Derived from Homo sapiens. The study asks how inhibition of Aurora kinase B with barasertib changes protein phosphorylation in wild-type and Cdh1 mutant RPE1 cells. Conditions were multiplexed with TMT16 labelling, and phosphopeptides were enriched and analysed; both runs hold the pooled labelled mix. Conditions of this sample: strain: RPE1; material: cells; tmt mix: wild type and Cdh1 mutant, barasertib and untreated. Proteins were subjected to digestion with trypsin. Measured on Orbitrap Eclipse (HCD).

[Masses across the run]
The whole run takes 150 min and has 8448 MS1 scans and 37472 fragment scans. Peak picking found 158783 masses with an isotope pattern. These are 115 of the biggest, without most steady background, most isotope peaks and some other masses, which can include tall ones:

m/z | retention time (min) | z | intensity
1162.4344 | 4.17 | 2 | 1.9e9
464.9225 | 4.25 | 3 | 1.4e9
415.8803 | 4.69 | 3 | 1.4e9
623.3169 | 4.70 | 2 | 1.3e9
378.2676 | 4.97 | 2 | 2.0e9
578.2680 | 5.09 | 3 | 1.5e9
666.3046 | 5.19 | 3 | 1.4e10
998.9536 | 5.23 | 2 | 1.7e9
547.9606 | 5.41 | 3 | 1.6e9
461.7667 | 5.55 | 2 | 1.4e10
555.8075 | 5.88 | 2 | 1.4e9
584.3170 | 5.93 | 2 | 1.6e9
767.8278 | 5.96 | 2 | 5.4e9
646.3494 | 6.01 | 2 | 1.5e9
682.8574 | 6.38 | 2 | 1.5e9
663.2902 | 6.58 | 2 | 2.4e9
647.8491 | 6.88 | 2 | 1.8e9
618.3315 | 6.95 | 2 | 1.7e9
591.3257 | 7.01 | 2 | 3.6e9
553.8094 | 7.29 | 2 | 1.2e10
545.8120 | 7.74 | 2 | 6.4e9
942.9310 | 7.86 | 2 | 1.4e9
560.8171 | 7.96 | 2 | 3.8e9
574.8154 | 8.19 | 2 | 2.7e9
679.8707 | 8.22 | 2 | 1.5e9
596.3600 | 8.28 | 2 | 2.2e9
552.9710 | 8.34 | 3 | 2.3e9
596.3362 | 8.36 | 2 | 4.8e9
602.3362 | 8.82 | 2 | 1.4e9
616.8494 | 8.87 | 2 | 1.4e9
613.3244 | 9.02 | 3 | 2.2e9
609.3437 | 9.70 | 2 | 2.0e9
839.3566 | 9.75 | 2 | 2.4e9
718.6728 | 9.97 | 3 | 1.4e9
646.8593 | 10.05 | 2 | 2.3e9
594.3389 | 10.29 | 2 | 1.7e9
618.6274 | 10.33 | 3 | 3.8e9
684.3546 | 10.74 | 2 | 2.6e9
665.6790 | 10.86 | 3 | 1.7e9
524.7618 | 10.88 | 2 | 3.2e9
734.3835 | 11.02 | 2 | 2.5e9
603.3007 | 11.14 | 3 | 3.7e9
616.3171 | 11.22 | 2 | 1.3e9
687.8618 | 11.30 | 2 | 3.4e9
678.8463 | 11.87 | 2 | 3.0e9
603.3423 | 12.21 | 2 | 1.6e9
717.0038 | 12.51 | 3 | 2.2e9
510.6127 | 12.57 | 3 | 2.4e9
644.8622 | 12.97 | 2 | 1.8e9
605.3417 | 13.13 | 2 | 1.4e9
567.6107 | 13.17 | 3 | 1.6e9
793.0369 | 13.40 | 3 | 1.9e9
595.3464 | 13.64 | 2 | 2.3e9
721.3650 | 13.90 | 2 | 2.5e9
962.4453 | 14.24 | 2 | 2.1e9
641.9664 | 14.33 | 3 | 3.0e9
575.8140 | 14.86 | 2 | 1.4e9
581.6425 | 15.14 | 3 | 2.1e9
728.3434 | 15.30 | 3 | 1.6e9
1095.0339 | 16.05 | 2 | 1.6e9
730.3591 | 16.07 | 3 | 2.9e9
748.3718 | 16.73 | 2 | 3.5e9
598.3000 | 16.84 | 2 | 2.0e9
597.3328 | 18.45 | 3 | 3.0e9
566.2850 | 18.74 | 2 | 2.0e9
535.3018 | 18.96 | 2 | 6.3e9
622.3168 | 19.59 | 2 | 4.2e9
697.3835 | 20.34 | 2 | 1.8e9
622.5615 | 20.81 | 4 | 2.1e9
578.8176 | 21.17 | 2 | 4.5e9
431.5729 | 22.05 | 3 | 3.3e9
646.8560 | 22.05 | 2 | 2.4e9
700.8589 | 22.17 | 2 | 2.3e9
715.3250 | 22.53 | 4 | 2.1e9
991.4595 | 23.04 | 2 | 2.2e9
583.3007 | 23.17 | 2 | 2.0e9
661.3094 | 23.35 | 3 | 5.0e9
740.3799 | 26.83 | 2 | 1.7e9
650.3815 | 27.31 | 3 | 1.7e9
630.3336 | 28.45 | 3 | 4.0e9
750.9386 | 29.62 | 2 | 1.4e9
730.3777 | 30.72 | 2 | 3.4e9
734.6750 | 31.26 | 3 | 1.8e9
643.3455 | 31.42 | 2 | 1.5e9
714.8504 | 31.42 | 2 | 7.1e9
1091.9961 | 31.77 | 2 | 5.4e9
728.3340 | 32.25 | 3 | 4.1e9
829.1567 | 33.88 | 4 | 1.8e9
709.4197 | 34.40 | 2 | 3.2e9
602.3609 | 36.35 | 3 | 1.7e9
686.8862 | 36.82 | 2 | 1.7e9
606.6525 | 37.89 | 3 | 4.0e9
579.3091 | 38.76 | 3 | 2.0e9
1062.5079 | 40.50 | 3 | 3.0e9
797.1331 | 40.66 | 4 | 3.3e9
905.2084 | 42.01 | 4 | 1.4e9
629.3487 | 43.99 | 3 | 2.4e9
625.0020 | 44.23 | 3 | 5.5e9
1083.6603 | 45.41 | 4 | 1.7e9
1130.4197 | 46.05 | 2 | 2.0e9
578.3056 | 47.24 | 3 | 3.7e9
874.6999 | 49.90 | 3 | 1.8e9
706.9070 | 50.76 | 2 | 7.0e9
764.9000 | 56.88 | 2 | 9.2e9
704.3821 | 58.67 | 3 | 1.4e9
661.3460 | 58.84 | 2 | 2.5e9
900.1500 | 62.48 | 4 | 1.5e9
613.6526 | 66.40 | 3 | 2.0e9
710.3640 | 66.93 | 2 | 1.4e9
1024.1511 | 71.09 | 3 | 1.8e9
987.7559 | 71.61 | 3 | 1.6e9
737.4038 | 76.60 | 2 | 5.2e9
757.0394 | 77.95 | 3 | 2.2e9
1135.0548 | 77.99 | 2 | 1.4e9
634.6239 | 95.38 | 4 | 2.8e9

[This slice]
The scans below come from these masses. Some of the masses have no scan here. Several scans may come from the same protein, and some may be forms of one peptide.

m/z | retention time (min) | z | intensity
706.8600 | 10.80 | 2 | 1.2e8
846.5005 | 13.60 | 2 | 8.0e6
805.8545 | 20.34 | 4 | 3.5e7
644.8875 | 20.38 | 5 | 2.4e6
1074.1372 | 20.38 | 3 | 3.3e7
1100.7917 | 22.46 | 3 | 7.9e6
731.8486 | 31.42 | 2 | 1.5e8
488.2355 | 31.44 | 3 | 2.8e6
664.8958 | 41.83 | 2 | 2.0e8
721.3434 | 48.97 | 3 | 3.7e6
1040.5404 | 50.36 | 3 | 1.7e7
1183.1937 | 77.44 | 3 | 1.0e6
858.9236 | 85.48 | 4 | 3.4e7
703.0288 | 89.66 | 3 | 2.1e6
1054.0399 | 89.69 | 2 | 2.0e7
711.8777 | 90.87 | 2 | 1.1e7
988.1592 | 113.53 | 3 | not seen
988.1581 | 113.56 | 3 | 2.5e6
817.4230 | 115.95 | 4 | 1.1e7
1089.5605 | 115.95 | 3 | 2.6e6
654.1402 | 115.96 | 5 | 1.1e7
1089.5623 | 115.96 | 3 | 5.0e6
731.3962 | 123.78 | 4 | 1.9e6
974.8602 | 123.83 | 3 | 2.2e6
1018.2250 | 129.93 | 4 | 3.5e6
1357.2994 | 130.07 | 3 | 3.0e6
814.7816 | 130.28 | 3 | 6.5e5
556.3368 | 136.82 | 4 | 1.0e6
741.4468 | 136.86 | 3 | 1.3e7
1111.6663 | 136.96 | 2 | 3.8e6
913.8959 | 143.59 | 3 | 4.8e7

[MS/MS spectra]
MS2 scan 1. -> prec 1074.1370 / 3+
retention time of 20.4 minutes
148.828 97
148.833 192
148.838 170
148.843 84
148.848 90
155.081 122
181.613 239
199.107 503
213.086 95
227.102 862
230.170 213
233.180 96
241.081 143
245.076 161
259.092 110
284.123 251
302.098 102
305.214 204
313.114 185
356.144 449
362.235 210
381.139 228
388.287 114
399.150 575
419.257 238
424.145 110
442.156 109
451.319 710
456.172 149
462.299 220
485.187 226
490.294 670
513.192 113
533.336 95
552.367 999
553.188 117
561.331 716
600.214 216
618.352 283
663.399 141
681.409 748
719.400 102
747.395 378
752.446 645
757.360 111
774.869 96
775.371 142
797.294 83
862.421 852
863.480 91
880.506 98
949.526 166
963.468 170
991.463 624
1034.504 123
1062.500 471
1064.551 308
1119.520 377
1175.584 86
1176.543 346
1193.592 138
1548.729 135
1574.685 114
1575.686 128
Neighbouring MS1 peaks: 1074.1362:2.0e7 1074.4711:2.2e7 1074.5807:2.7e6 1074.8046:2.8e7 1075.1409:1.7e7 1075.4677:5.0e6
Peptide matches:
1. [TMTpro]-GGAAGEDEAGGPEGDPEEEDS[Phospho]QAETK[TMTpro], probability 99%
Source protein: Transforming acidic coiled-coil-containing protein 1 (TACC1, O75410)
Fragment assignments: 451.319: y1 | 552.367: y2 | 681.409: y3 | 752.446: y4 | 880.506: y5 | 362.235: b1 | 419.257: b2 | 490.294: b3 | 561.331: b4 | 618.352: b5 | 747.395: b6 | 862.421: b7 | 991.463: b8 | 1062.500: b9 | 1119.520: b10 | 1176.543: b11 | 1574.685: b15 | 663.399: y3-H2O | 863.480: y5-NH3 | 949.526: y6-H3PO4 | 1064.551: y7-H3PO4 | 1193.592: y8-H3PO4 | 1548.729: y11-H3PO4 | 774.869: y11-H3PO4++ | 462.299: a3 | 533.336: a4 | 719.400: a6 | 963.468: a8 | 1034.504: a9 | 155.081: internal GP | 199.107: internal PE-CO | 213.086: internal DP | 227.102: internal PE | 241.081: internal EE-H2O | 245.076: internal ED | 259.092: internal EE | 284.123: internal GPE | 302.098: internal GED | 356.144: internal PEE | 399.150: internal PEGD | 485.187: internal PEEE | 600.214: internal PEEED | 305.214: tag ion | 775.371: y11-H3PO4++ 13C | 1575.686: b15 13C

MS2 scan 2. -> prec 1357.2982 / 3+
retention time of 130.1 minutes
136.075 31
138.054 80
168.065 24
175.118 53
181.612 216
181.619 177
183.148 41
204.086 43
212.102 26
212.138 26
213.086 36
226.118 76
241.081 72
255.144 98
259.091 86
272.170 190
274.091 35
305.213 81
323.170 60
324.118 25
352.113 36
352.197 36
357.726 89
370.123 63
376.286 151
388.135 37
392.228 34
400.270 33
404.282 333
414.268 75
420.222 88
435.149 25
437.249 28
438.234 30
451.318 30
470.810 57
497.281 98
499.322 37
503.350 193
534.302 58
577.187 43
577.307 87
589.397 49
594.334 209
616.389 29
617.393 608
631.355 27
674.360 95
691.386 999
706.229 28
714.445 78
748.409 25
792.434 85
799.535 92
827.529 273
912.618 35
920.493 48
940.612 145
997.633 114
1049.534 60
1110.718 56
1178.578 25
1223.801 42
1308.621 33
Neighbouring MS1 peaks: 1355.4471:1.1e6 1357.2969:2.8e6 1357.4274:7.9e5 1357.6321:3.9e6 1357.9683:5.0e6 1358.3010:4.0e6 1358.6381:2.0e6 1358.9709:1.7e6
Peptide matches:
1. [TMTpro]-VVNPLIGLLGEYGGDS[Phospho]DYEEEEEEEQTPPPQPR, probability 40%
2. [TMTpro]-VVNPLIGLLGEYGGDSDY[Phospho]EEEEEEEQTPPPQPR, probability 30%
3. [TMTpro]-VVNPLIGLLGEY[Phospho]GGDSDYEEEEEEEQTPPPQPR, probability 25%
Localization is not certain.
Source protein: RNA-binding protein 6 (RBM6, P78332)
Fragment assignments (best match): 175.118: y1 | 272.170: y2 | 497.281: y4 | 594.334: y5 | 691.386: y6 | 792.434: y7 | 920.493: y8 | 1049.534: y9 | 1178.578: y10 | 404.282: b1 | 503.350: b2 | 617.393: b3 | 714.445: b4 | 827.529: b5 | 940.612: b6 | 997.633: b7 | 1110.718: b8 | 1223.801: b9 | 255.144: y2-NH3 | 577.307: y5-NH3 | 674.360: y6-NH3 | 376.286: a1 | 589.397: a3 | 799.535: a5 | 912.618: a6 | 212.102: internal NP | 226.118: internal PQ | 241.081: internal EE-H2O | 259.091: internal EE | 323.170: internal PPQ | 370.123: internal EEE-H2O | 388.135: internal EEE | 420.222: internal PPPQ | 136.075: imm Y | 305.213: tag ion

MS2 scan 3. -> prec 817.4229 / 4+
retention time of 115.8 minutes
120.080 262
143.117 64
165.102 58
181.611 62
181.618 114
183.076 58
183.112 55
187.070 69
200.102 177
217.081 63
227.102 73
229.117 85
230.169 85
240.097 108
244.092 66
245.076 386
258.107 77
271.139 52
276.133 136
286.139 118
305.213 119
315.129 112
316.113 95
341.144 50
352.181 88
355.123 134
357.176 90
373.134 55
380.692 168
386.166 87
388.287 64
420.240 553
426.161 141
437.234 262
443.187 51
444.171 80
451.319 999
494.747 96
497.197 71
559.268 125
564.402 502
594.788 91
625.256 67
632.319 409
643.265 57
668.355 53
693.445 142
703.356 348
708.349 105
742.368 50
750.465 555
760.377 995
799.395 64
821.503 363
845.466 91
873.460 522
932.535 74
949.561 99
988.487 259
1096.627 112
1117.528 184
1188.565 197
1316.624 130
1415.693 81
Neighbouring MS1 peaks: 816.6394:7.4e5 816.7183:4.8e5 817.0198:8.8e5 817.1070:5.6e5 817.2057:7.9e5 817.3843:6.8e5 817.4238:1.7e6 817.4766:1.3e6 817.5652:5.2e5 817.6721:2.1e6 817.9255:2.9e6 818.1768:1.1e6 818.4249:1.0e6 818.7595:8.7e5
Peptide matches:
1. [TMTpro]-DPDAGIDEAQVEQDAQALFQAGELK[TMTpro], probability 99%
Source protein: Annexin A5 (ANXA5, P08758)
Fragment assignments: 451.319: y1 | 564.402: y2 | 693.445: y3 | 750.465: y4 | 821.503: y5 | 949.561: y6 | 1096.627: y7 | 420.240: b1 | 632.319: b3 | 703.356: b4 | 760.377: b5 | 873.460: b6 | 988.487: b7 | 1117.528: b8 | 1188.565: b9 | 1316.624: b10 | 1415.693: b11 | 932.535: y6-NH3 | 742.368: b5-H2O | 845.466: a6 | 187.070: internal DA | 200.102: internal AQ | 217.081: internal DE-CO | 229.117: internal ID | 240.097: internal EQ-H2O | 244.092: internal QD | 245.076: internal DE | 258.107: internal EQ | 271.139: internal AQA | 276.133: internal FQ | 286.139: internal GID | 315.129: internal QDA | 316.113: internal DEA | 341.144: internal PDAG | 355.123: internal EQD-H2O | 357.176: internal QVE | 373.134: internal EQD | 386.166: internal DAQA | 443.187: internal QDAQ | 444.171: internal DEAQ | 120.080: imm F | 305.213: tag ion

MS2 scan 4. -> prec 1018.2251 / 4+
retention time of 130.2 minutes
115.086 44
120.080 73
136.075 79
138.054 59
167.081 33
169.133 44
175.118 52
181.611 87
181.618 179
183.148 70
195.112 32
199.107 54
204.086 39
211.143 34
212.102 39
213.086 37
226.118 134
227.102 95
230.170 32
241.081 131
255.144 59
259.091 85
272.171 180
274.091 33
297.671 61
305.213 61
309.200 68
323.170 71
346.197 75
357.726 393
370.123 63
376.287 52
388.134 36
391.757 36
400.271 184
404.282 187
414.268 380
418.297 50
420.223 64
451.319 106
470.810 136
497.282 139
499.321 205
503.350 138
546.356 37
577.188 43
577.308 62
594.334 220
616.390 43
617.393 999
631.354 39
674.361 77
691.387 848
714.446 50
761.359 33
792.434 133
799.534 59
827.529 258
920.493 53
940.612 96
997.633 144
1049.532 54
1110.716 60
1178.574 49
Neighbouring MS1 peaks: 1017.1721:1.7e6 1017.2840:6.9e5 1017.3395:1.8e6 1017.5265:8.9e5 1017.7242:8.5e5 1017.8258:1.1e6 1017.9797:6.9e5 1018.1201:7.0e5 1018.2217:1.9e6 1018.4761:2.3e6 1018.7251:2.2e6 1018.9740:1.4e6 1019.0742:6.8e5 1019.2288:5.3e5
Peptide matches:
1. [TMTpro]-VVNPLIGLLGEYGGDSDY[Phospho]EEEEEEEQTPPPQPR, probability 35%
2. [TMTpro]-VVNPLIGLLGEY[Phospho]GGDSDYEEEEEEEQTPPPQPR, probability 35%
3. [TMTpro]-VVNPLIGLLGEYGGDS[Phospho]DYEEEEEEEQTPPPQPR, probability 25%
Localization is not certain.
Source protein: RNA-binding protein 6 (RBM6, P78332)
Fragment assignments (best match): 175.118: y1 | 272.171: y2 | 497.282: y4 | 594.334: y5 | 297.671: y5++ | 691.387: y6 | 346.197: y6++ | 792.434: y7 | 920.493: y8 | 1049.532: y9 | 1178.574: y10 | 404.282: b1 | 503.350: b2 | 617.393: b3 | 714.446: b4 | 827.529: b5 | 940.612: b6 | 997.633: b7 | 1110.716: b8 | 255.144: y2-NH3 | 577.308: y5-NH3 | 674.361: y6-NH3 | 376.287: a1 | 799.534: a5 | 183.148: internal PL-CO | 195.112: internal PP | 199.107: internal TP | 211.143: internal PL | 212.102: internal NP | 226.118: internal PQ | 241.081: internal EE-H2O | 259.091: internal EE | 323.170: internal PPQ | 370.123: internal EEE-H2O | 388.134: internal EEE | 420.223: internal PPPQ | 136.075: imm Y | 305.213: tag ion

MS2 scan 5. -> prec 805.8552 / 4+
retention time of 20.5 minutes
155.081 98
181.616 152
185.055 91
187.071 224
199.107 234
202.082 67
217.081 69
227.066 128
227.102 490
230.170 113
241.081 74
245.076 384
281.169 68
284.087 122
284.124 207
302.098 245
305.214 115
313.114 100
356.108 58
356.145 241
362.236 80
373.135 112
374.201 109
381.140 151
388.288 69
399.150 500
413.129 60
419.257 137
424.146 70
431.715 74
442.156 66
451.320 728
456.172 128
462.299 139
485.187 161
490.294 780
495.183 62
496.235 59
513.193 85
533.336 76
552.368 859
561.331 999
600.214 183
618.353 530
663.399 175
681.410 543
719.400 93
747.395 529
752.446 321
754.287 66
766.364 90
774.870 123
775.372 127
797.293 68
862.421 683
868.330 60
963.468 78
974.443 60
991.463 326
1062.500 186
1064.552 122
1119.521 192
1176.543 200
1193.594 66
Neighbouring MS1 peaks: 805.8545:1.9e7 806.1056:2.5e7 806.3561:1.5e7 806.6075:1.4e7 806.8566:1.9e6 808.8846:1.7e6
The same neutral mass as scan 1, at another charge and at about the same time. Shared peaks include that scan's b8, b9, b10, b11, y1, y2, y3 and y4.
Peptide matches:
1. [TMTpro]-GGAAGEDEAGGPEGDPEEEDS[Phospho]QAETK[TMTpro], probability 99%
Source protein: Transforming acidic coiled-coil-containing protein 1 (TACC1, O75410)
Fragment assignments: 451.320: y1 | 552.368: y2 | 681.410: y3 | 752.446: y4 | 362.236: b1 | 419.257: b2 | 490.294: b3 | 561.331: b4 | 618.353: b5 | 747.395: b6 | 862.421: b7 | 991.463: b8 | 1062.500: b9 | 1119.521: b10 | 1176.543: b11 | 663.399: y3-H2O | 1064.552: y7-H3PO4 | 1193.594: y8-H3PO4 | 774.870: y11-H3PO4++ | 462.299: a3 | 533.336: a4 | 719.400: a6 | 963.468: a8 | 155.081: internal GP | 187.071: internal GE | 199.107: internal PE-CO | 217.081: internal ED-CO | 227.066: internal ED-H2O | 227.102: internal PE | 245.076: internal ED | 284.087: internal GED-H2O | 284.124: internal GPE | 302.098: internal GED | 356.145: internal PEE | 373.135: internal AGED | 399.150: internal PEGD | 485.187: internal PEEE | 600.214: internal PEEED | 305.214: tag ion | 775.372: y11-H3PO4++ 13C

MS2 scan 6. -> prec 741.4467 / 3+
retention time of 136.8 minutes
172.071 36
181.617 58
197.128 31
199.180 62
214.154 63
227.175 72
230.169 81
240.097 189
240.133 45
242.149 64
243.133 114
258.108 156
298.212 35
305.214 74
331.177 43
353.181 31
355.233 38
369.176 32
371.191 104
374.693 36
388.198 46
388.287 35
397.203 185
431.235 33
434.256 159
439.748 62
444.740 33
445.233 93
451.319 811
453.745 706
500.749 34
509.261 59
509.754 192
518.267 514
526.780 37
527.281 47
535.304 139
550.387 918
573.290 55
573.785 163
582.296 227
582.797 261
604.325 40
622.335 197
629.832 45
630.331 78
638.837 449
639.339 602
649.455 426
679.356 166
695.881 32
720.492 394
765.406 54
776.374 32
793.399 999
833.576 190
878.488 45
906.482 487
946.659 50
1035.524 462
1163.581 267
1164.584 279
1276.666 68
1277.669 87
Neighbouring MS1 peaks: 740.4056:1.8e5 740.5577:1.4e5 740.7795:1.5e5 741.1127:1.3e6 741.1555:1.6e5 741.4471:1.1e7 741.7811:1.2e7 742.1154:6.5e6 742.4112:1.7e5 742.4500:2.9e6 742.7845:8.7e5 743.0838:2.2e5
Peptide matches:
1. [TMTpro]-ETSGNLEQLLLAVVK[TMTpro], probability 99%
Source protein: Annexin A5 (ANXA5, P08758)
Fragment assignments: 451.319: y1 | 550.387: y2 | 649.455: y3 | 720.492: y4 | 833.576: y5 | 946.659: y6 | 434.256: b1 | 535.304: b2 | 622.335: b3 | 679.356: b4 | 793.399: b5 | 906.482: b6 | 1035.524: b7 | 1163.581: b8 | 1276.666: b9 | 604.325: b3-H2O | 776.374: b5-NH3 | 765.406: a5 | 878.488: a6 | 172.071: internal GN | 199.180: internal LL-CO | 214.154: internal QL-CO | 227.175: internal LL | 240.097: internal EQ-H2O | 242.149: internal QL | 243.133: internal LE | 258.108: internal EQ | 298.212: internal LLA | 353.181: internal LEQ-H2O | 355.233: internal QLL | 371.191: internal LEQ | 305.214: tag ion | 1164.584: b8 13C | 1277.669: b9 13C

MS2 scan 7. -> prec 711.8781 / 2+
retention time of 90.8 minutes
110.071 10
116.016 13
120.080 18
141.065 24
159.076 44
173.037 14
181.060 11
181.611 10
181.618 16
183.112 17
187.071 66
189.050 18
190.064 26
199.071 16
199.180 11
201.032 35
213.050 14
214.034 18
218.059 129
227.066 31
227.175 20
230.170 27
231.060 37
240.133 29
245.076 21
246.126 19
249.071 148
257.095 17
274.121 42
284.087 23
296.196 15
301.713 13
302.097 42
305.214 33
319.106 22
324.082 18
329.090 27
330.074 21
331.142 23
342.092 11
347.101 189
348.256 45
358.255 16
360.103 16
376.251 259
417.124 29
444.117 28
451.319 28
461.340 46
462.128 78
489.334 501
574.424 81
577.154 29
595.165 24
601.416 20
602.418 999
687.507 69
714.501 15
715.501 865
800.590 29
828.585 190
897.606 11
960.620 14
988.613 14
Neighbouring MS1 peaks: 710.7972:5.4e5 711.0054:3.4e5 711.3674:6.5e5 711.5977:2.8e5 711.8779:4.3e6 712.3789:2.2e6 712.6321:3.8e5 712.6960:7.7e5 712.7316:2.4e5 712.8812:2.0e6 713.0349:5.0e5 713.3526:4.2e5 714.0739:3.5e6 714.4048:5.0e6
Peptide matches:
1. [TMTpro]-ALLLLC[Carbamidomethyl]GEDD, probability 99%
Source protein: Annexin A5 (ANXA5, P08758)
Fragment assignments: 249.071: y2 | 595.165: y5 | 376.251: b1 | 489.334: b2 | 602.418: b3 | 715.501: b4 | 828.585: b5 | 988.613: b6 | 231.060: y2-H2O | 360.103: y3-H2O | 417.124: y4-H2O | 577.154: y5-H2O | 348.256: a1 | 461.340: a2 | 574.424: a3 | 687.507: a4 | 800.590: a5 | 960.620: a6 | 159.076: internal GE-CO | 187.071: internal GE | 190.064: internal C[Carbamidomethyl]G-CO | 199.180: internal LL-CO | 218.059: internal C[Carbamidomethyl]G | 227.066: internal ED-H2O | 227.175: internal LL | 245.076: internal ED | 246.126: internal LC[Carbamidomethyl]-CO | 274.121: internal LC[Carbamidomethyl] | 284.087: internal GED-H2O | 302.097: internal GED | 329.090: internal C[Carbamidomethyl]GE-H2O | 331.142: internal LC[Carbamidomethyl]G | 347.101: internal C[Carbamidomethyl]GE | 462.128: internal C[Carbamidomethyl]GED | 305.214: tag ion

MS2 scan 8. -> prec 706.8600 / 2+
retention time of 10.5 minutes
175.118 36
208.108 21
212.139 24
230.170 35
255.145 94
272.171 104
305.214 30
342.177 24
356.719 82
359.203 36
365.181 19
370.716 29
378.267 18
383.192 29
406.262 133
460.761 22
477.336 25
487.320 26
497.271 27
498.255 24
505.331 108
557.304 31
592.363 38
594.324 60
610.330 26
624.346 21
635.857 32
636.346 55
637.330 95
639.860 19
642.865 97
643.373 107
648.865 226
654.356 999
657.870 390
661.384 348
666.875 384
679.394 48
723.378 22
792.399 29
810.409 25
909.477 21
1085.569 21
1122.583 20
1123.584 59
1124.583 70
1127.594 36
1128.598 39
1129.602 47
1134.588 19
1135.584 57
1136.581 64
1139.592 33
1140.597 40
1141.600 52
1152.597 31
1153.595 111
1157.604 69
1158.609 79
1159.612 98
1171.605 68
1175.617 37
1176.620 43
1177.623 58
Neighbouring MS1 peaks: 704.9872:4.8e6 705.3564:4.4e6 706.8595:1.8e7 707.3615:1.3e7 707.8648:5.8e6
Peptide matches:
1. [TMTpro]-TVSS[Phospho]PPTSPR, probability 99%
Source protein: Signal recognition particle subunit SRP72 (SRP72, O76094)
Fragment assignments: 175.118: y1 | 272.171: y2 | 359.203: y3 | 557.304: y5 | 654.356: y6 | 406.262: b1 | 505.331: b2 | 592.363: b3 | 255.145: y2-NH3 | 342.177: y3-NH3 | 636.346: y6-H2O | 637.330: y6-NH3 | 723.378: y7-H3PO4 | 810.409: y8-H3PO4 | 909.477: y9-H3PO4 | 487.320: b2-H2O | 661.384: b4-H3PO4 | 378.267: a1 | 477.336: a2 | 657.870: prec-H3PO4++ | 383.192: internal PPTS | 305.214: tag ion

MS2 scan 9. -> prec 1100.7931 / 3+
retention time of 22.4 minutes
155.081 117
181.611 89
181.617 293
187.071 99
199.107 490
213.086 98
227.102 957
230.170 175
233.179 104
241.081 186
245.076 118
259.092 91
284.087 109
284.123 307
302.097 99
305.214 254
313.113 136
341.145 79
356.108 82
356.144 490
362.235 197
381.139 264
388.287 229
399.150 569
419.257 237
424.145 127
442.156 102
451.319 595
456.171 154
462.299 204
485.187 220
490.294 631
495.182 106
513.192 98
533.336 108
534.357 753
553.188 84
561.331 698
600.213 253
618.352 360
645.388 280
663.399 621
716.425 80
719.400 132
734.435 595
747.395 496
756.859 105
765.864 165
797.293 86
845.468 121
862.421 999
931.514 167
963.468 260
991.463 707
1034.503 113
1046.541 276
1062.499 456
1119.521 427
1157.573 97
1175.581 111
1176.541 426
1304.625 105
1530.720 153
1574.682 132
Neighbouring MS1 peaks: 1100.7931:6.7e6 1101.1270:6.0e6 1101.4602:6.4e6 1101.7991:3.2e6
Against scan 5, the neutral mass is about 79.97 Da heavier. Shared peaks include scan 5's b5, b6, b7, b8, b9, b10, b11 and y1.
Peptide matches:
1. [TMTpro]-GGAAGEDEAGGPEGDPEEEDS[Phospho]QAET[Phospho]K[TMTpro], probability 99%
Source protein: Transforming acidic coiled-coil-containing protein 1 (TACC1, O75410)
Fragment assignments: 451.319: y1 | 362.235: b1 | 419.257: b2 | 490.294: b3 | 561.331: b4 | 618.352: b5 | 747.395: b6 | 862.421: b7 | 991.463: b8 | 1062.499: b9 | 1119.521: b10 | 1176.541: b11 | 1574.682: b15 | 534.357: y2-H3PO4 | 663.399: y3-H3PO4 | 734.435: y4-H3PO4 | 462.299: a3 | 533.336: a4 | 719.400: a6 | 963.468: a8 | 1034.503: a9 | 155.081: internal GP | 187.071: internal GE | 199.107: internal PE-CO | 213.086: internal DP | 227.102: internal PE | 241.081: internal EE-H2O | 245.076: internal ED | 259.092: internal EE | 284.087: internal GED-H2O | 284.123: internal GPE | 302.097: internal GED | 341.145: internal GGPE | 356.144: internal PEE | 399.150: internal PEGD | 485.187: internal PEEE | 600.213: internal PEEED | 305.214: tag ion

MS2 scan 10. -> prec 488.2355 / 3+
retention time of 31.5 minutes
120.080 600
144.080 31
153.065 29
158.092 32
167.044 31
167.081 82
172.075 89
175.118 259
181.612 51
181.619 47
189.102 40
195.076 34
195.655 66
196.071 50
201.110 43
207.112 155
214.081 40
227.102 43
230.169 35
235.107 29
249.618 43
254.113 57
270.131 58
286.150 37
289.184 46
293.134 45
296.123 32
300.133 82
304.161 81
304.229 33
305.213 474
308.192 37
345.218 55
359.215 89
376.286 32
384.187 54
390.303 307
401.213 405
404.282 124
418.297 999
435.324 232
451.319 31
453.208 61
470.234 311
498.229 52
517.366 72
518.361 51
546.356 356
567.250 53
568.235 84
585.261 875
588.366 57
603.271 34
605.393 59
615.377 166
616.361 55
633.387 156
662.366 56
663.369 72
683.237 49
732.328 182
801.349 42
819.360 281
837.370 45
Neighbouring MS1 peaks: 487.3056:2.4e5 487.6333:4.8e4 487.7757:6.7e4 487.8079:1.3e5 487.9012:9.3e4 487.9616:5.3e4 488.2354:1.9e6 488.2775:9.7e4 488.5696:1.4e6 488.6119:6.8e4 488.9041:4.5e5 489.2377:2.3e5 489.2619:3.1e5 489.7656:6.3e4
Peptide matches:
1. [TMTpro]-LQSFDS[Phospho]PER, probability 99%
Source protein: RNA-binding protein 6 (RBM6, P78332)
Fragment assignments: 175.118: y1 | 304.161: y2 | 401.213: y3 | 201.110: y3++ | 683.237: y5 | 418.297: b1 | 546.356: b2 | 633.387: b3 | 158.092: y1-NH3 | 286.150: y2-H2O | 384.187: y3-NH3 | 470.234: y4-H3PO4 | 585.261: y5-H3PO4 | 293.134: y5-H3PO4++ | 732.328: y6-H3PO4 | 819.360: y7-H3PO4 | 615.377: b3-H2O | 616.361: b3-NH3 | 390.303: a1 | 518.361: a2 | 605.393: a3 | 207.112: internal SF-CO | 227.102: internal PE | 235.107: internal SF | 120.080: imm F | 305.213: tag ion

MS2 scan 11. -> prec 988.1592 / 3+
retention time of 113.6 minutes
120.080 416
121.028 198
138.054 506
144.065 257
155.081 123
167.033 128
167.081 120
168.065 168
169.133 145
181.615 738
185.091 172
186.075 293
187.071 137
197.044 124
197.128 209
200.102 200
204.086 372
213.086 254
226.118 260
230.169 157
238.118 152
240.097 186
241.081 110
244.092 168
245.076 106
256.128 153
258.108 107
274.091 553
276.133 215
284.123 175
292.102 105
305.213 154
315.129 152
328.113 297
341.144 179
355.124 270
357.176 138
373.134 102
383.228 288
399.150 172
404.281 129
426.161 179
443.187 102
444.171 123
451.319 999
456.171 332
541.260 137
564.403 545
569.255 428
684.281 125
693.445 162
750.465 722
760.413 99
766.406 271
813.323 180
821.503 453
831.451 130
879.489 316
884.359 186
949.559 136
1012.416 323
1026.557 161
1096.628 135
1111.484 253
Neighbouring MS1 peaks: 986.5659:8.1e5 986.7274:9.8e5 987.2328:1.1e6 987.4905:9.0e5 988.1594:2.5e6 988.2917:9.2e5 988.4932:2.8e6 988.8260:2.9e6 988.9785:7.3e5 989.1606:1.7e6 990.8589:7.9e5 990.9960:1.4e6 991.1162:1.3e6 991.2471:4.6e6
Compared with scan 3, the neutral mass is about 304.21 Da lighter. Recurring here: that scan's y1, y2, y3, y4, y5, y6 and y7. Moved by the same mass: that scan's b3 to 328.113, b4 to 399.150, b5 to 456.171, b6 to 569.255, b7 to 684.281.
Peptide matches:
1. DPDAGIDEAQVEQDAQALFQAGELK[TMTpro], probability 99%
Source protein: Annexin A5 (ANXA5, P08758)
Fragment assignments: 451.319: y1 | 564.403: y2 | 693.445: y3 | 750.465: y4 | 821.503: y5 | 949.559: y6 | 1096.628: y7 | 213.086: b2 | 328.113: b3 | 399.150: b4 | 456.171: b5 | 569.255: b6 | 684.281: b7 | 813.323: b8 | 884.359: b9 | 1012.416: b10 | 1111.484: b11 | 185.091: a2 | 541.260: a6 | 187.071: internal DA | 200.102: internal AQ | 240.097: internal EQ-H2O | 244.092: internal QD | 245.076: internal DE | 258.108: internal EQ | 276.133: internal FQ | 284.123: internal PDA | 315.129: internal QDA | 341.144: internal PDAG | 355.124: internal EQD-H2O | 357.176: internal QVE | 373.134: internal EQD | 443.187: internal QDAQ | 444.171: internal DEAQ | 120.080: imm F | 305.213: tag ion

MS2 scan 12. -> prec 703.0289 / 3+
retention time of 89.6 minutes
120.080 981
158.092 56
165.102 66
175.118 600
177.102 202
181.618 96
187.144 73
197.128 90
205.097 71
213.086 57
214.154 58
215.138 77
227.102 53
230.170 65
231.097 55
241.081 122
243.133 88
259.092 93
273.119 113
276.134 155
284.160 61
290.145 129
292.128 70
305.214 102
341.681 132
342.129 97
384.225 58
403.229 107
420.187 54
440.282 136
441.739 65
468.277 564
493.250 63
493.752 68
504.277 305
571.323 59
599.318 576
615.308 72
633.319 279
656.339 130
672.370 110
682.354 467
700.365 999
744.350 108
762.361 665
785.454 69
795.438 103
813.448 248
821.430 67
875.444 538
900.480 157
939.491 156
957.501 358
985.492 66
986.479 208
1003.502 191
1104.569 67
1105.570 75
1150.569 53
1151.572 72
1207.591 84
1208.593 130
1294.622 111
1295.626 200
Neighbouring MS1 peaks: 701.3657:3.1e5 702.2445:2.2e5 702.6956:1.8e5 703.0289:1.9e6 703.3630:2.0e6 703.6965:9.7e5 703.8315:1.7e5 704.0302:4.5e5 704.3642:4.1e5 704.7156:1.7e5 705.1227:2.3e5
Peptide matches:
1. [TMTpro]-YMTISGFQIEETIDR, probability 99%
Source protein: Annexin A5 (ANXA5, P08758)
Fragment assignments: 175.118: y1 | 290.145: y2 | 403.229: y3 | 504.277: y4 | 633.319: y5 | 762.361: y6 | 875.444: y7 | 1003.502: y8 | 1150.569: y9 | 1207.591: y10 | 1294.622: y11 | 468.277: b1 | 599.318: b2 | 700.365: b3 | 813.448: b4 | 900.480: b5 | 957.501: b6 | 1104.569: b7 | 158.092: y1-NH3 | 273.119: y2-NH3 | 615.308: y5-H2O | 744.350: y6-H2O | 985.492: y8-H2O | 986.479: y8-NH3 | 493.250: y8-H2O++ | 682.354: b3-H2O | 795.438: b4-H2O | 939.491: b6-H2O | 440.282: a1 | 571.323: a2 | 672.370: a3 | 785.454: a4 | 177.102: internal GF-CO | 187.144: internal TI-CO | 197.128: internal TI-H2O | 205.097: internal GF | 213.086: internal ET-H2O | 215.138: internal TI | 231.097: internal ET | 241.081: internal EE-H2O | 243.133: internal IE | 259.092: internal EE | 276.134: internal FQ | 292.128: internal SGF | 420.187: internal SGFQ | 120.080: imm F | 305.214: tag ion | 493.752: y8-H2O++ 13C | 1105.570: b7 13C | 1151.572: y9 13C

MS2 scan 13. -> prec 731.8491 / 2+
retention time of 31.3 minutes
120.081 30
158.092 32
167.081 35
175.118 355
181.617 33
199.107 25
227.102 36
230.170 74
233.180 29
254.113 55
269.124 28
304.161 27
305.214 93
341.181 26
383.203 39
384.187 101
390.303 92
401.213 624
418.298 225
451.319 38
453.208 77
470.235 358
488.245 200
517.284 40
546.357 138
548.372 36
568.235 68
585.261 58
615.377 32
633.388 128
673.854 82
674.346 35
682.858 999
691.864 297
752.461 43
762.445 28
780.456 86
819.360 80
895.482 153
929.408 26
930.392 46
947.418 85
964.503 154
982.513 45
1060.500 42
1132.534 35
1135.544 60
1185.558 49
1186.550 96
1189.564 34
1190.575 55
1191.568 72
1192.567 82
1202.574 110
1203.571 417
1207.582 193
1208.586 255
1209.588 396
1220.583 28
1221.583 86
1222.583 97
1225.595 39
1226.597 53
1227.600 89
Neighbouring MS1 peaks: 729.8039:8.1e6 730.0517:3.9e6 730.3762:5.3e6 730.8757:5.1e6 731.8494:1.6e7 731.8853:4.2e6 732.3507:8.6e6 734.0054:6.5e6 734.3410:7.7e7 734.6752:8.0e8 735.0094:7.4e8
The same neutral mass as scan 10, in a different charge state and at about the same time. Shared peaks include scan 10's b1, b2, b3, y1, y2 and y3.
Peptide matches:
1. [TMTpro]-LQSFDS[Phospho]PER, probability 99%
Source protein: RNA-binding protein 6 (RBM6, P78332)
Fragment assignments: 175.118: y1 | 304.161: y2 | 401.213: y3 | 418.298: b1 | 546.357: b2 | 633.388: b3 | 780.456: b4 | 895.482: b5 | 158.092: y1-NH3 | 383.203: y3-H2O | 384.187: y3-NH3 | 470.235: y4-H3PO4 | 585.261: y5-H3PO4 | 819.360: y7-H3PO4 | 947.418: y8-H3PO4 | 615.377: b3-H2O | 762.445: b4-H2O | 964.503: b6-H3PO4 | 390.303: a1 | 752.461: a4 | 682.858: prec-H3PO4++ | 199.107: internal PE-CO | 227.102: internal PE | 120.081: imm F | 305.214: tag ion

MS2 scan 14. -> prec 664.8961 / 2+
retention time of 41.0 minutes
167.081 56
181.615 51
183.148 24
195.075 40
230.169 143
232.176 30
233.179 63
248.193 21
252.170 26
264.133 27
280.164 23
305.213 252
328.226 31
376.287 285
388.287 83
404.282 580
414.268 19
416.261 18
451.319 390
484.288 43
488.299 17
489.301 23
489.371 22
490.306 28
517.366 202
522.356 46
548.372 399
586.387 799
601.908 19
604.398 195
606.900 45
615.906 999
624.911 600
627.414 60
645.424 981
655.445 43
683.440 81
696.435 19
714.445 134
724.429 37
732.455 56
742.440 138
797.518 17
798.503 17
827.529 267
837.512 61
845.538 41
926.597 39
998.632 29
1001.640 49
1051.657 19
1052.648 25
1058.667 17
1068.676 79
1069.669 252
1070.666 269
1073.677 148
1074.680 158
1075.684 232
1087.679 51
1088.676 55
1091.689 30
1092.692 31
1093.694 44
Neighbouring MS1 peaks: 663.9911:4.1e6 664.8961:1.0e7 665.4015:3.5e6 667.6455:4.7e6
Peptide matches: unidentified

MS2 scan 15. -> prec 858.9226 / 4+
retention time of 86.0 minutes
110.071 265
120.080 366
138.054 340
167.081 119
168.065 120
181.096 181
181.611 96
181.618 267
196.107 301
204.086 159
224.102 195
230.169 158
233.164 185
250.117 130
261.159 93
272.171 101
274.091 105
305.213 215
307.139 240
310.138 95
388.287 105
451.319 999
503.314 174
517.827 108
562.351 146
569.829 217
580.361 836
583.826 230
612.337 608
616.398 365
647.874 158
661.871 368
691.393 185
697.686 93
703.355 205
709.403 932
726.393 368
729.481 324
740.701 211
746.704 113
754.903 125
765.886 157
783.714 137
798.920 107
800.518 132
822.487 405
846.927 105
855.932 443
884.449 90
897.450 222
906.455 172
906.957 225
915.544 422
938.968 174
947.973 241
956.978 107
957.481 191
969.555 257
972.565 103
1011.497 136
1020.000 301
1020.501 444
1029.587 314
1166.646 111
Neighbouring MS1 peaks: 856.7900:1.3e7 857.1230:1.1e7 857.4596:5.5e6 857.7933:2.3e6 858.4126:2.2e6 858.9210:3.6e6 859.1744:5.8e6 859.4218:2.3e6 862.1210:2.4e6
Peptide matches:
1. [TMTpro]-INSDYLRDGINMPTVC[Carbamidomethyl]TSGC[Carbamidomethyl]LSFPSAPR, probability 55%
Source protein: Protein FAM135A (FAM135A, Q9P2D6), if the peptide is right
Fragment assignments: 272.171: y2 | 1166.646: b7 | 583.826: b7++ | 726.393: b10++ | 120.080: imm F | 305.213: tag ion

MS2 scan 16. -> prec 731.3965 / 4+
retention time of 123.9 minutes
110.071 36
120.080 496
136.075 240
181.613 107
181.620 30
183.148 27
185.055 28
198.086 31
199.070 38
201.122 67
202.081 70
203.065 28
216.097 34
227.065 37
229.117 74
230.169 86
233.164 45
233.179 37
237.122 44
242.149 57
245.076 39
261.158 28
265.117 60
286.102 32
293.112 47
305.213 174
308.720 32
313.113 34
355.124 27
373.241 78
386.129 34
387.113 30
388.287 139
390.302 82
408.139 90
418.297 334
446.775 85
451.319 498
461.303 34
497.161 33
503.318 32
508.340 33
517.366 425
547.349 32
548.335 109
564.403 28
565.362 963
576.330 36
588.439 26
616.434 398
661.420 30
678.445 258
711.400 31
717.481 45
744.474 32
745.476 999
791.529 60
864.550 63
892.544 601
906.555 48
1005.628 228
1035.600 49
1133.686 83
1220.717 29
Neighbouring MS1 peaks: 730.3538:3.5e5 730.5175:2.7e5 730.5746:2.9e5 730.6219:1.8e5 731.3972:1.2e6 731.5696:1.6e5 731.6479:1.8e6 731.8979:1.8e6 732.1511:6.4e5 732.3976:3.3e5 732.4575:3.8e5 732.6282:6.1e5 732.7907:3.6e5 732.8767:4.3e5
Peptide matches:
1. [TMTpro]-IVVEFLQSNSDSTYEDLINK[TMTpro], probability 99%
Source protein: DNA (cytosine-5)-methyltransferase 1 (DNMT1, P26358)
Fragment assignments: 451.319: y1 | 565.362: y2 | 678.445: y3 | 791.529: y4 | 906.555: y5 | 1035.600: y6 | 418.297: b1 | 517.366: b2 | 616.434: b3 | 745.476: b4 | 892.544: b5 | 1005.628: b6 | 1133.686: b7 | 1220.717: b8 | 547.349: y2-H2O | 548.335: y2-NH3 | 661.420: y3-NH3 | 390.302: a1 | 588.439: a3 | 717.481: a4 | 864.550: a5 | 185.055: internal SD-H2O | 198.086: internal QS-H2O | 201.122: internal VE-CO | 202.081: internal SN | 203.065: internal SD | 216.097: internal QS | 227.065: internal ED-H2O | 229.117: internal VE | 233.164: internal FL-CO | 237.122: internal TY-CO | 242.149: internal LQ | 245.076: internal ED | 261.158: internal FL | 265.117: internal TY | 293.112: internal YE | 408.139: internal YED | 120.080: imm F | 136.075: imm Y | 305.213: tag ion

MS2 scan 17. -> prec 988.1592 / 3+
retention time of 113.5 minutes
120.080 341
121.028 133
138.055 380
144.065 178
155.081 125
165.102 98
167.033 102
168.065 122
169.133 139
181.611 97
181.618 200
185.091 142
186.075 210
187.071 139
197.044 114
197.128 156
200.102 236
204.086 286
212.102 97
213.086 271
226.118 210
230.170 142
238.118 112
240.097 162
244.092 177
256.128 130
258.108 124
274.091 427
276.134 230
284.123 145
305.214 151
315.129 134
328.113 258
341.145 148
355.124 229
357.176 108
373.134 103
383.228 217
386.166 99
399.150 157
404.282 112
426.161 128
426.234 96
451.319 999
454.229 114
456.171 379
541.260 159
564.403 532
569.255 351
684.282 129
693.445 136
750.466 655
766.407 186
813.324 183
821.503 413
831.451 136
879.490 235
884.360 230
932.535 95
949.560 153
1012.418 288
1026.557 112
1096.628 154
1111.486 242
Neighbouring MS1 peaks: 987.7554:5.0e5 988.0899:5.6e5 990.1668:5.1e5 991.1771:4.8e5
The same precursor as scan 11 and at about the same time. Recurring here: that scan's b11, y1, y2, y3, y4, y5, y6 and y7.
Peptide matches:
1. DPDAGIDEAQVEQDAQALFQAGELK[TMTpro], probability 99%
Source protein: Annexin A5 (ANXA5, P08758)
Fragment assignments: 451.319: y1 | 564.403: y2 | 693.445: y3 | 750.466: y4 | 821.503: y5 | 949.560: y6 | 1096.628: y7 | 213.086: b2 | 328.113: b3 | 399.150: b4 | 456.171: b5 | 569.255: b6 | 684.282: b7 | 813.324: b8 | 884.360: b9 | 1012.418: b10 | 1111.486: b11 | 932.535: y6-NH3 | 185.091: a2 | 541.260: a6 | 187.071: internal DA | 200.102: internal AQ | 240.097: internal EQ-H2O | 244.092: internal QD | 258.108: internal EQ | 276.134: internal FQ | 284.123: internal PDA | 315.129: internal QDA | 341.145: internal PDAG | 355.124: internal EQD-H2O | 357.176: internal QVE | 373.134: internal EQD | 386.166: internal DAQA | 454.229: internal PDAGI | 120.080: imm F | 305.214: tag ion

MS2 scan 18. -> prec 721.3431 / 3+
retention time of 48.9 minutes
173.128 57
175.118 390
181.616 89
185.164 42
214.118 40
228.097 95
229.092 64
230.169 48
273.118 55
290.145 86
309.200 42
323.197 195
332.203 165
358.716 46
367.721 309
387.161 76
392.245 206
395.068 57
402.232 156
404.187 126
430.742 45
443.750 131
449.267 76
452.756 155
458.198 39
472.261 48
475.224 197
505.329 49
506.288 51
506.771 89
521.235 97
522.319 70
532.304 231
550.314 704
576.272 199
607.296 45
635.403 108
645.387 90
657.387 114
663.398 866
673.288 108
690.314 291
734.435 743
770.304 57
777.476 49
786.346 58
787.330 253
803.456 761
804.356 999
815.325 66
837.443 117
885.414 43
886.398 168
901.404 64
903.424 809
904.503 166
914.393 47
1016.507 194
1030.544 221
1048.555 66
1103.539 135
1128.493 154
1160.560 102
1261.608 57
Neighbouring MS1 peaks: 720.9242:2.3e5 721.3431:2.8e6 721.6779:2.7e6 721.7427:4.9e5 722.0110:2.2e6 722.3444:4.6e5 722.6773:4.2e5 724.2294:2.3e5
Peptide matches: unknown

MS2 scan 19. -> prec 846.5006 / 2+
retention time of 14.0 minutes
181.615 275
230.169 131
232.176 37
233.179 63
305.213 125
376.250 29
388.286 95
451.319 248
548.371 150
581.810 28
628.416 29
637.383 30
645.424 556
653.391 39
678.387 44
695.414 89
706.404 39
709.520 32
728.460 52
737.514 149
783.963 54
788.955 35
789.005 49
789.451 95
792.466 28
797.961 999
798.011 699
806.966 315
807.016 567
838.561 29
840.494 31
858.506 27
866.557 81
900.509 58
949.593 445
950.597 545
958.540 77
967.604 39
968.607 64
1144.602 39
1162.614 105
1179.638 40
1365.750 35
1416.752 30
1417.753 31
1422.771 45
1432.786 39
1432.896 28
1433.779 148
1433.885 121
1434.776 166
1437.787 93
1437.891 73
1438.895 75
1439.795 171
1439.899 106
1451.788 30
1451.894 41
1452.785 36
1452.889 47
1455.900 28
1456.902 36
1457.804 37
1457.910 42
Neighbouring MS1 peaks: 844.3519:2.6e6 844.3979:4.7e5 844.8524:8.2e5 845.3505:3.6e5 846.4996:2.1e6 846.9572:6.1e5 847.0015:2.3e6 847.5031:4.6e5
Peptide matches: unknown

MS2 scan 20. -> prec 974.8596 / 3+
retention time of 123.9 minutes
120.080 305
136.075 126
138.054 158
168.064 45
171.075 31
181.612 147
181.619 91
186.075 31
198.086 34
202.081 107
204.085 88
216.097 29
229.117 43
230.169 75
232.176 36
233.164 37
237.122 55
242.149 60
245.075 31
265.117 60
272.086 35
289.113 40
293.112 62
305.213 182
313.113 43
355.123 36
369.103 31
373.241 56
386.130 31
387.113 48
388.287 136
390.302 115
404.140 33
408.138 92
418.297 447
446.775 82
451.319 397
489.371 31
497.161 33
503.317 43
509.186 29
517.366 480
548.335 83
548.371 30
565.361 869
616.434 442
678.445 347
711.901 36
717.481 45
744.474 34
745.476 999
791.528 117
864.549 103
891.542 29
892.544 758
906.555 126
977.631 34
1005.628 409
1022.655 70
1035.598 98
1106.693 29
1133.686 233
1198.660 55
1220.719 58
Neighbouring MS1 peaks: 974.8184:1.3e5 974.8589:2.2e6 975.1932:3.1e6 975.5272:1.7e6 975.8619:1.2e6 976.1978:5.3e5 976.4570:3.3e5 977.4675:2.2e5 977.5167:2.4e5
The same neutral mass as scan 16, at another charge and at about the same time. Shared peaks include scan 16's b7, b8, y1, y2, y3, y4, y5 and y6.
Peptide matches:
1. [TMTpro]-IVVEFLQSNSDSTYEDLINK[TMTpro], probability 99%
Source protein: DNA (cytosine-5)-methyltransferase 1 (DNMT1, P26358)
Fragment assignments: 451.319: y1 | 565.361: y2 | 678.445: y3 | 791.528: y4 | 906.555: y5 | 1035.598: y6 | 1198.660: y7 | 418.297: b1 | 517.366: b2 | 616.434: b3 | 745.476: b4 | 892.544: b5 | 1005.628: b6 | 1133.686: b7 | 1220.719: b8 | 548.335: y2-NH3 | 390.302: a1 | 489.371: a2 | 717.481: a4 | 864.549: a5 | 977.631: a6 | 198.086: internal QS-H2O | 202.081: internal SN | 216.097: internal QS | 229.117: internal VE | 237.122: internal TY-CO | 242.149: internal LQ | 245.075: internal ED | 265.117: internal TY | 289.113: internal SNS | 293.112: internal YE | 404.140: internal SNSD | 408.138: internal YED | 509.186: internal TYED | 120.080: imm F | 136.075: imm Y | 305.213: tag ion

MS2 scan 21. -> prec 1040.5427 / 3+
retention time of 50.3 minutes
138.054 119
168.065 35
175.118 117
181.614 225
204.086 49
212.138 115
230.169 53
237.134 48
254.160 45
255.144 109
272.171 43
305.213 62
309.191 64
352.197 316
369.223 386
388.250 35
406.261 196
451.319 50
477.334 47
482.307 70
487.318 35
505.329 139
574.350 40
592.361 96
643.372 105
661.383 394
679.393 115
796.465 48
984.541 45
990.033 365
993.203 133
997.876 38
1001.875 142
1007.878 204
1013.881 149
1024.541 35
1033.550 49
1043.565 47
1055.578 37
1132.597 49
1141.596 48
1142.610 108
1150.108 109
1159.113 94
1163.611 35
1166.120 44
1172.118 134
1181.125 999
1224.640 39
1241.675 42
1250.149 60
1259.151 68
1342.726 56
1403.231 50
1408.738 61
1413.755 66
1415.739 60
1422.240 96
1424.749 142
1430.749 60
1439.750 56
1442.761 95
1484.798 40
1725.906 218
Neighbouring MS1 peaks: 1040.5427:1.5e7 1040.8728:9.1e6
Relative to scan 8, this peptide measures about 1706.90 Da heavier. Recurring here: scan 8's b1, b2, b3, y1 and y2.
Peptide matches:
1. [TMTpro]-TVSS[Phospho]PPTSPRPGSAATVSASTSNIIPPR, probability 75%
2. [TMTpro]-TVSSPPTS[Phospho]PRPGSAATVSASTSNIIPPR, probability 20%
Localization is not certain.
Source protein: Signal recognition particle subunit SRP72 (SRP72, O76094)
Fragment assignments (best match): 175.118: y1 | 272.171: y2 | 369.223: y3 | 482.307: y4 | 796.465: y7 | 984.541: y9 | 1055.578: y10 | 1142.610: y11 | 1241.675: y12 | 1342.726: y13 | 1413.755: y14 | 1484.798: y15 | 1725.906: y18 | 990.033: y20++ | 1033.550: y21++ | 1132.597: y23++ | 1181.125: y24++ | 406.261: b1 | 505.329: b2 | 592.361: b3 | 254.160: y2-H2O | 255.144: y2-NH3 | 352.197: y3-NH3 | 1024.541: y21-H2O++ | 1172.118: y24-H2O++ | 1259.151: y26-H3PO4++ | 487.318: b2-H2O | 574.350: b3-H2O | 661.383: b4-H3PO4 | 1043.565: b8-H3PO4 | 477.334: a2 | 1007.878: prec-H3PO4+++ | 305.213: tag ion

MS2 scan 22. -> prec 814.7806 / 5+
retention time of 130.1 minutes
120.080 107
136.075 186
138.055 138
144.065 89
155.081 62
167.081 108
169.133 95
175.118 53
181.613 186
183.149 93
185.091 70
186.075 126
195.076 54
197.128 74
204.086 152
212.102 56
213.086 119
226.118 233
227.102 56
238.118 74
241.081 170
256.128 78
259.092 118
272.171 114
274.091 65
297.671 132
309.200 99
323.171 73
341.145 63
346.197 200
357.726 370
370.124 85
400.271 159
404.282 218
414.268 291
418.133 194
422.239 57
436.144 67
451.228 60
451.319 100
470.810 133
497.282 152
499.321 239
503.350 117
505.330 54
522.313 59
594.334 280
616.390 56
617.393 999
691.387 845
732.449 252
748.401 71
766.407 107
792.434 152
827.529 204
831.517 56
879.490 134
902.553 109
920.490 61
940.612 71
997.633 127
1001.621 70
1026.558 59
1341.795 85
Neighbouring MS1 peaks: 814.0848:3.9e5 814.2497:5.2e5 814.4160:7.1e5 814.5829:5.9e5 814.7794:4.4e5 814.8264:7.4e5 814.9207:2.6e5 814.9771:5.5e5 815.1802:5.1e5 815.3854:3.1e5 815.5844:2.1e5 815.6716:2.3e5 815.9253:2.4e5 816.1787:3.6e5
Peptide matches:
1. [TMTpro]-VVNPLIGLLGEYGGDSDY[Phospho]EEEEEEEQTPPPQPR, probability 40%
2. [TMTpro]-VVNPLIGLLGEY[Phospho]GGDSDYEEEEEEEQTPPPQPR, probability 35%
3. [TMTpro]-VVNPLIGLLGEYGGDS[Phospho]DYEEEEEEEQTPPPQPR, probability 15%
Localization is not certain.
Source protein: RNA-binding protein 6 (RBM6, P78332)
Fragment assignments (best match): 175.118: y1 | 272.171: y2 | 497.282: y4 | 594.334: y5 | 297.671: y5++ | 691.387: y6 | 346.197: y6++ | 792.434: y7 | 920.490: y8 | 404.282: b1 | 503.350: b2 | 617.393: b3 | 827.529: b5 | 940.612: b6 | 997.633: b7 | 212.102: internal NP | 226.118: internal PQ | 241.081: internal EE-H2O | 259.092: internal EE | 323.171: internal PPQ | 136.075: imm Y

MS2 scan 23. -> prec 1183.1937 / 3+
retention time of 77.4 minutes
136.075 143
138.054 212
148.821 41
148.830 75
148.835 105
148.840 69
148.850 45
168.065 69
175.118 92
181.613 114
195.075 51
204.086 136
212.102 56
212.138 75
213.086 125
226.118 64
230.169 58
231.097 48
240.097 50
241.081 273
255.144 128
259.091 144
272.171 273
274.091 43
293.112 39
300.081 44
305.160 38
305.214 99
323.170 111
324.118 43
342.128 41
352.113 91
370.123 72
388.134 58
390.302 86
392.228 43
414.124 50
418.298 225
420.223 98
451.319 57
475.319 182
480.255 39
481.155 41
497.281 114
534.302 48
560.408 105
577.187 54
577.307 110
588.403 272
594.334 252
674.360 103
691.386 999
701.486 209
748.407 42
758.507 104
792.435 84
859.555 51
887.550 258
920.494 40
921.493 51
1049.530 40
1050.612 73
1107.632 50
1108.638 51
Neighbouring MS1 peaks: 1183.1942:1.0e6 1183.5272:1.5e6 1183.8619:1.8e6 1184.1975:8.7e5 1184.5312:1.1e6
Peptide matches:
1. [TMTpro]-IGLLGEYGGDS[Phospho]DYEEEEEEEQTPPPQPR, probability 80%
2. [TMTpro]-IGLLGEYGGDSDY[Phospho]EEEEEEEQTPPPQPR, probability 20%
Localization is not certain.
Source protein: RNA-binding protein 6 (RBM6, P78332)
Fragment assignments (best match): 175.118: y1 | 272.171: y2 | 497.281: y4 | 594.334: y5 | 691.386: y6 | 792.435: y7 | 920.494: y8 | 1049.530: y9 | 418.298: b1 | 475.319: b2 | 588.403: b3 | 701.486: b4 | 758.507: b5 | 887.550: b6 | 1050.612: b7 | 1107.632: b8 | 255.144: y2-NH3 | 480.255: y4-NH3 | 577.307: y5-NH3 | 674.360: y6-NH3 | 390.302: a1 | 560.408: a3 | 859.555: a6 | 226.118: internal PQ | 231.097: internal EE-CO | 241.081: internal EE-H2O | 259.091: internal EE | 293.112: internal EY | 323.170: internal PPQ | 370.123: internal EEE-H2O | 388.134: internal EEE | 420.223: internal PPPQ | 136.075: imm Y | 305.214: tag ion | 1108.638: b8 13C

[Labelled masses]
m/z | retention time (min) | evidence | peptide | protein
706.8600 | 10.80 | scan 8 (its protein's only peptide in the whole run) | [TMTpro]-TVSS[Phospho]PPTSPR | SRP72 (rests on one peptide)
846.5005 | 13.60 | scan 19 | unknown | -
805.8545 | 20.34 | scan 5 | [TMTpro]-GGAAGEDEAGGPEGDPEEEDS[Phospho]QAETK[TMTpro] | TACC1
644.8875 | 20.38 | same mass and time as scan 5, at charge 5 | [TMTpro]-GGAAGEDEAGGPEGDPEEEDS[Phospho]QAETK[TMTpro] | TACC1
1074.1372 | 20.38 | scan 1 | [TMTpro]-GGAAGEDEAGGPEGDPEEEDS[Phospho]QAETK[TMTpro] | TACC1
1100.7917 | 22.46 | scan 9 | [TMTpro]-GGAAGEDEAGGPEGDPEEEDS[Phospho]QAET[Phospho]K[TMTpro] | TACC1
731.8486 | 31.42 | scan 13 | [TMTpro]-LQSFDS[Phospho]PER | RBM6
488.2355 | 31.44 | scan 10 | [TMTpro]-LQSFDS[Phospho]PER | RBM6
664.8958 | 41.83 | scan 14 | unknown | -
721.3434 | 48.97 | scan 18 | unknown | -
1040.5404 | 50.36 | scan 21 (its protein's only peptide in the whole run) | [TMTpro]-TVSS[Phospho]PPTSPRPGSAATVSASTSNIIPPR (site uncertain) | SRP72 (rests on one peptide)
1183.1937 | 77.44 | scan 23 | [TMTpro]-IGLLGEYGGDS[Phospho]DYEEEEEEEQTPPPQPR (site uncertain) | RBM6
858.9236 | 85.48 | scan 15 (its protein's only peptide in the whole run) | [TMTpro]-INSDYLRDGINMPTVC[Carbamidomethyl]TSGC[Carbamidomethyl]LSFPSAPR (uncertain) | FAM135A, if the peptide is right (rests on one peptide)
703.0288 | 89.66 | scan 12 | [TMTpro]-YMTISGFQIEETIDR | ANXA5
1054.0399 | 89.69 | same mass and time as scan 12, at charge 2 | [TMTpro]-YMTISGFQIEETIDR | ANXA5
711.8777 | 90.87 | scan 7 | [TMTpro]-ALLLLC[Carbamidomethyl]GEDD | ANXA5
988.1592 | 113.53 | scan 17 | DPDAGIDEAQVEQDAQALFQAGELK[TMTpro] | ANXA5
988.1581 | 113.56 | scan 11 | DPDAGIDEAQVEQDAQALFQAGELK[TMTpro] | ANXA5
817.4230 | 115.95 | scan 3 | [TMTpro]-DPDAGIDEAQVEQDAQALFQAGELK[TMTpro] | ANXA5
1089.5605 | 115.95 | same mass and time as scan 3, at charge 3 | [TMTpro]-DPDAGIDEAQVEQDAQALFQAGELK[TMTpro] | ANXA5
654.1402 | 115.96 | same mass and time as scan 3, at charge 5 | [TMTpro]-DPDAGIDEAQVEQDAQALFQAGELK[TMTpro] | ANXA5
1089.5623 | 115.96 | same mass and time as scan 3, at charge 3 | [TMTpro]-DPDAGIDEAQVEQDAQALFQAGELK[TMTpro] | ANXA5
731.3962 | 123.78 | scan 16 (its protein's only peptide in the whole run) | [TMTpro]-IVVEFLQSNSDSTYEDLINK[TMTpro] | DNMT1 (rests on one peptide)
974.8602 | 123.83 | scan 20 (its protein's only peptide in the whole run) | [TMTpro]-IVVEFLQSNSDSTYEDLINK[TMTpro] | DNMT1 (rests on one peptide)
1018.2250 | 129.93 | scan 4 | [TMTpro]-VVNPLIGLLGEYGGDSDY[Phospho]EEEEEEEQTPPPQPR (site uncertain) | RBM6
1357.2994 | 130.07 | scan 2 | [TMTpro]-VVNPLIGLLGEYGGDS[Phospho]DYEEEEEEEQTPPPQPR (site uncertain) | RBM6
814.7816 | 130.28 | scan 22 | [TMTpro]-VVNPLIGLLGEYGGDSDY[Phospho]EEEEEEEQTPPPQPR (site uncertain) | RBM6
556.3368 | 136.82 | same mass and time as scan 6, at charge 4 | [TMTpro]-ETSGNLEQLLLAVVK[TMTpro] | ANXA5
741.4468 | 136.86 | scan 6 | [TMTpro]-ETSGNLEQLLLAVVK[TMTpro] | ANXA5
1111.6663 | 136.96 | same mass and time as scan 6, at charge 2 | [TMTpro]-ETSGNLEQLLLAVVK[TMTpro] | ANXA5
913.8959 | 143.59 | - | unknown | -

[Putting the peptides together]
- Scans 2, 4, 10, 13, 22 and 23: 3 peptides of RNA-binding protein 6 (RBM6, P78332). These scans cover residues 897-929 and 1020-1028 of its 1123 residues.
- Scans 3, 6, 7, 11, 12 and 17: 4 peptides of Annexin A5 (ANXA5, P08758). These scans cover residues 162-186, 213-242 and 311-320 of its 320 residues.
- Scans 8 and 21: 2 peptides of Signal recognition particle subunit SRP72 (SRP72, O76094). These scans cover residues 618-645 of its 671 residues.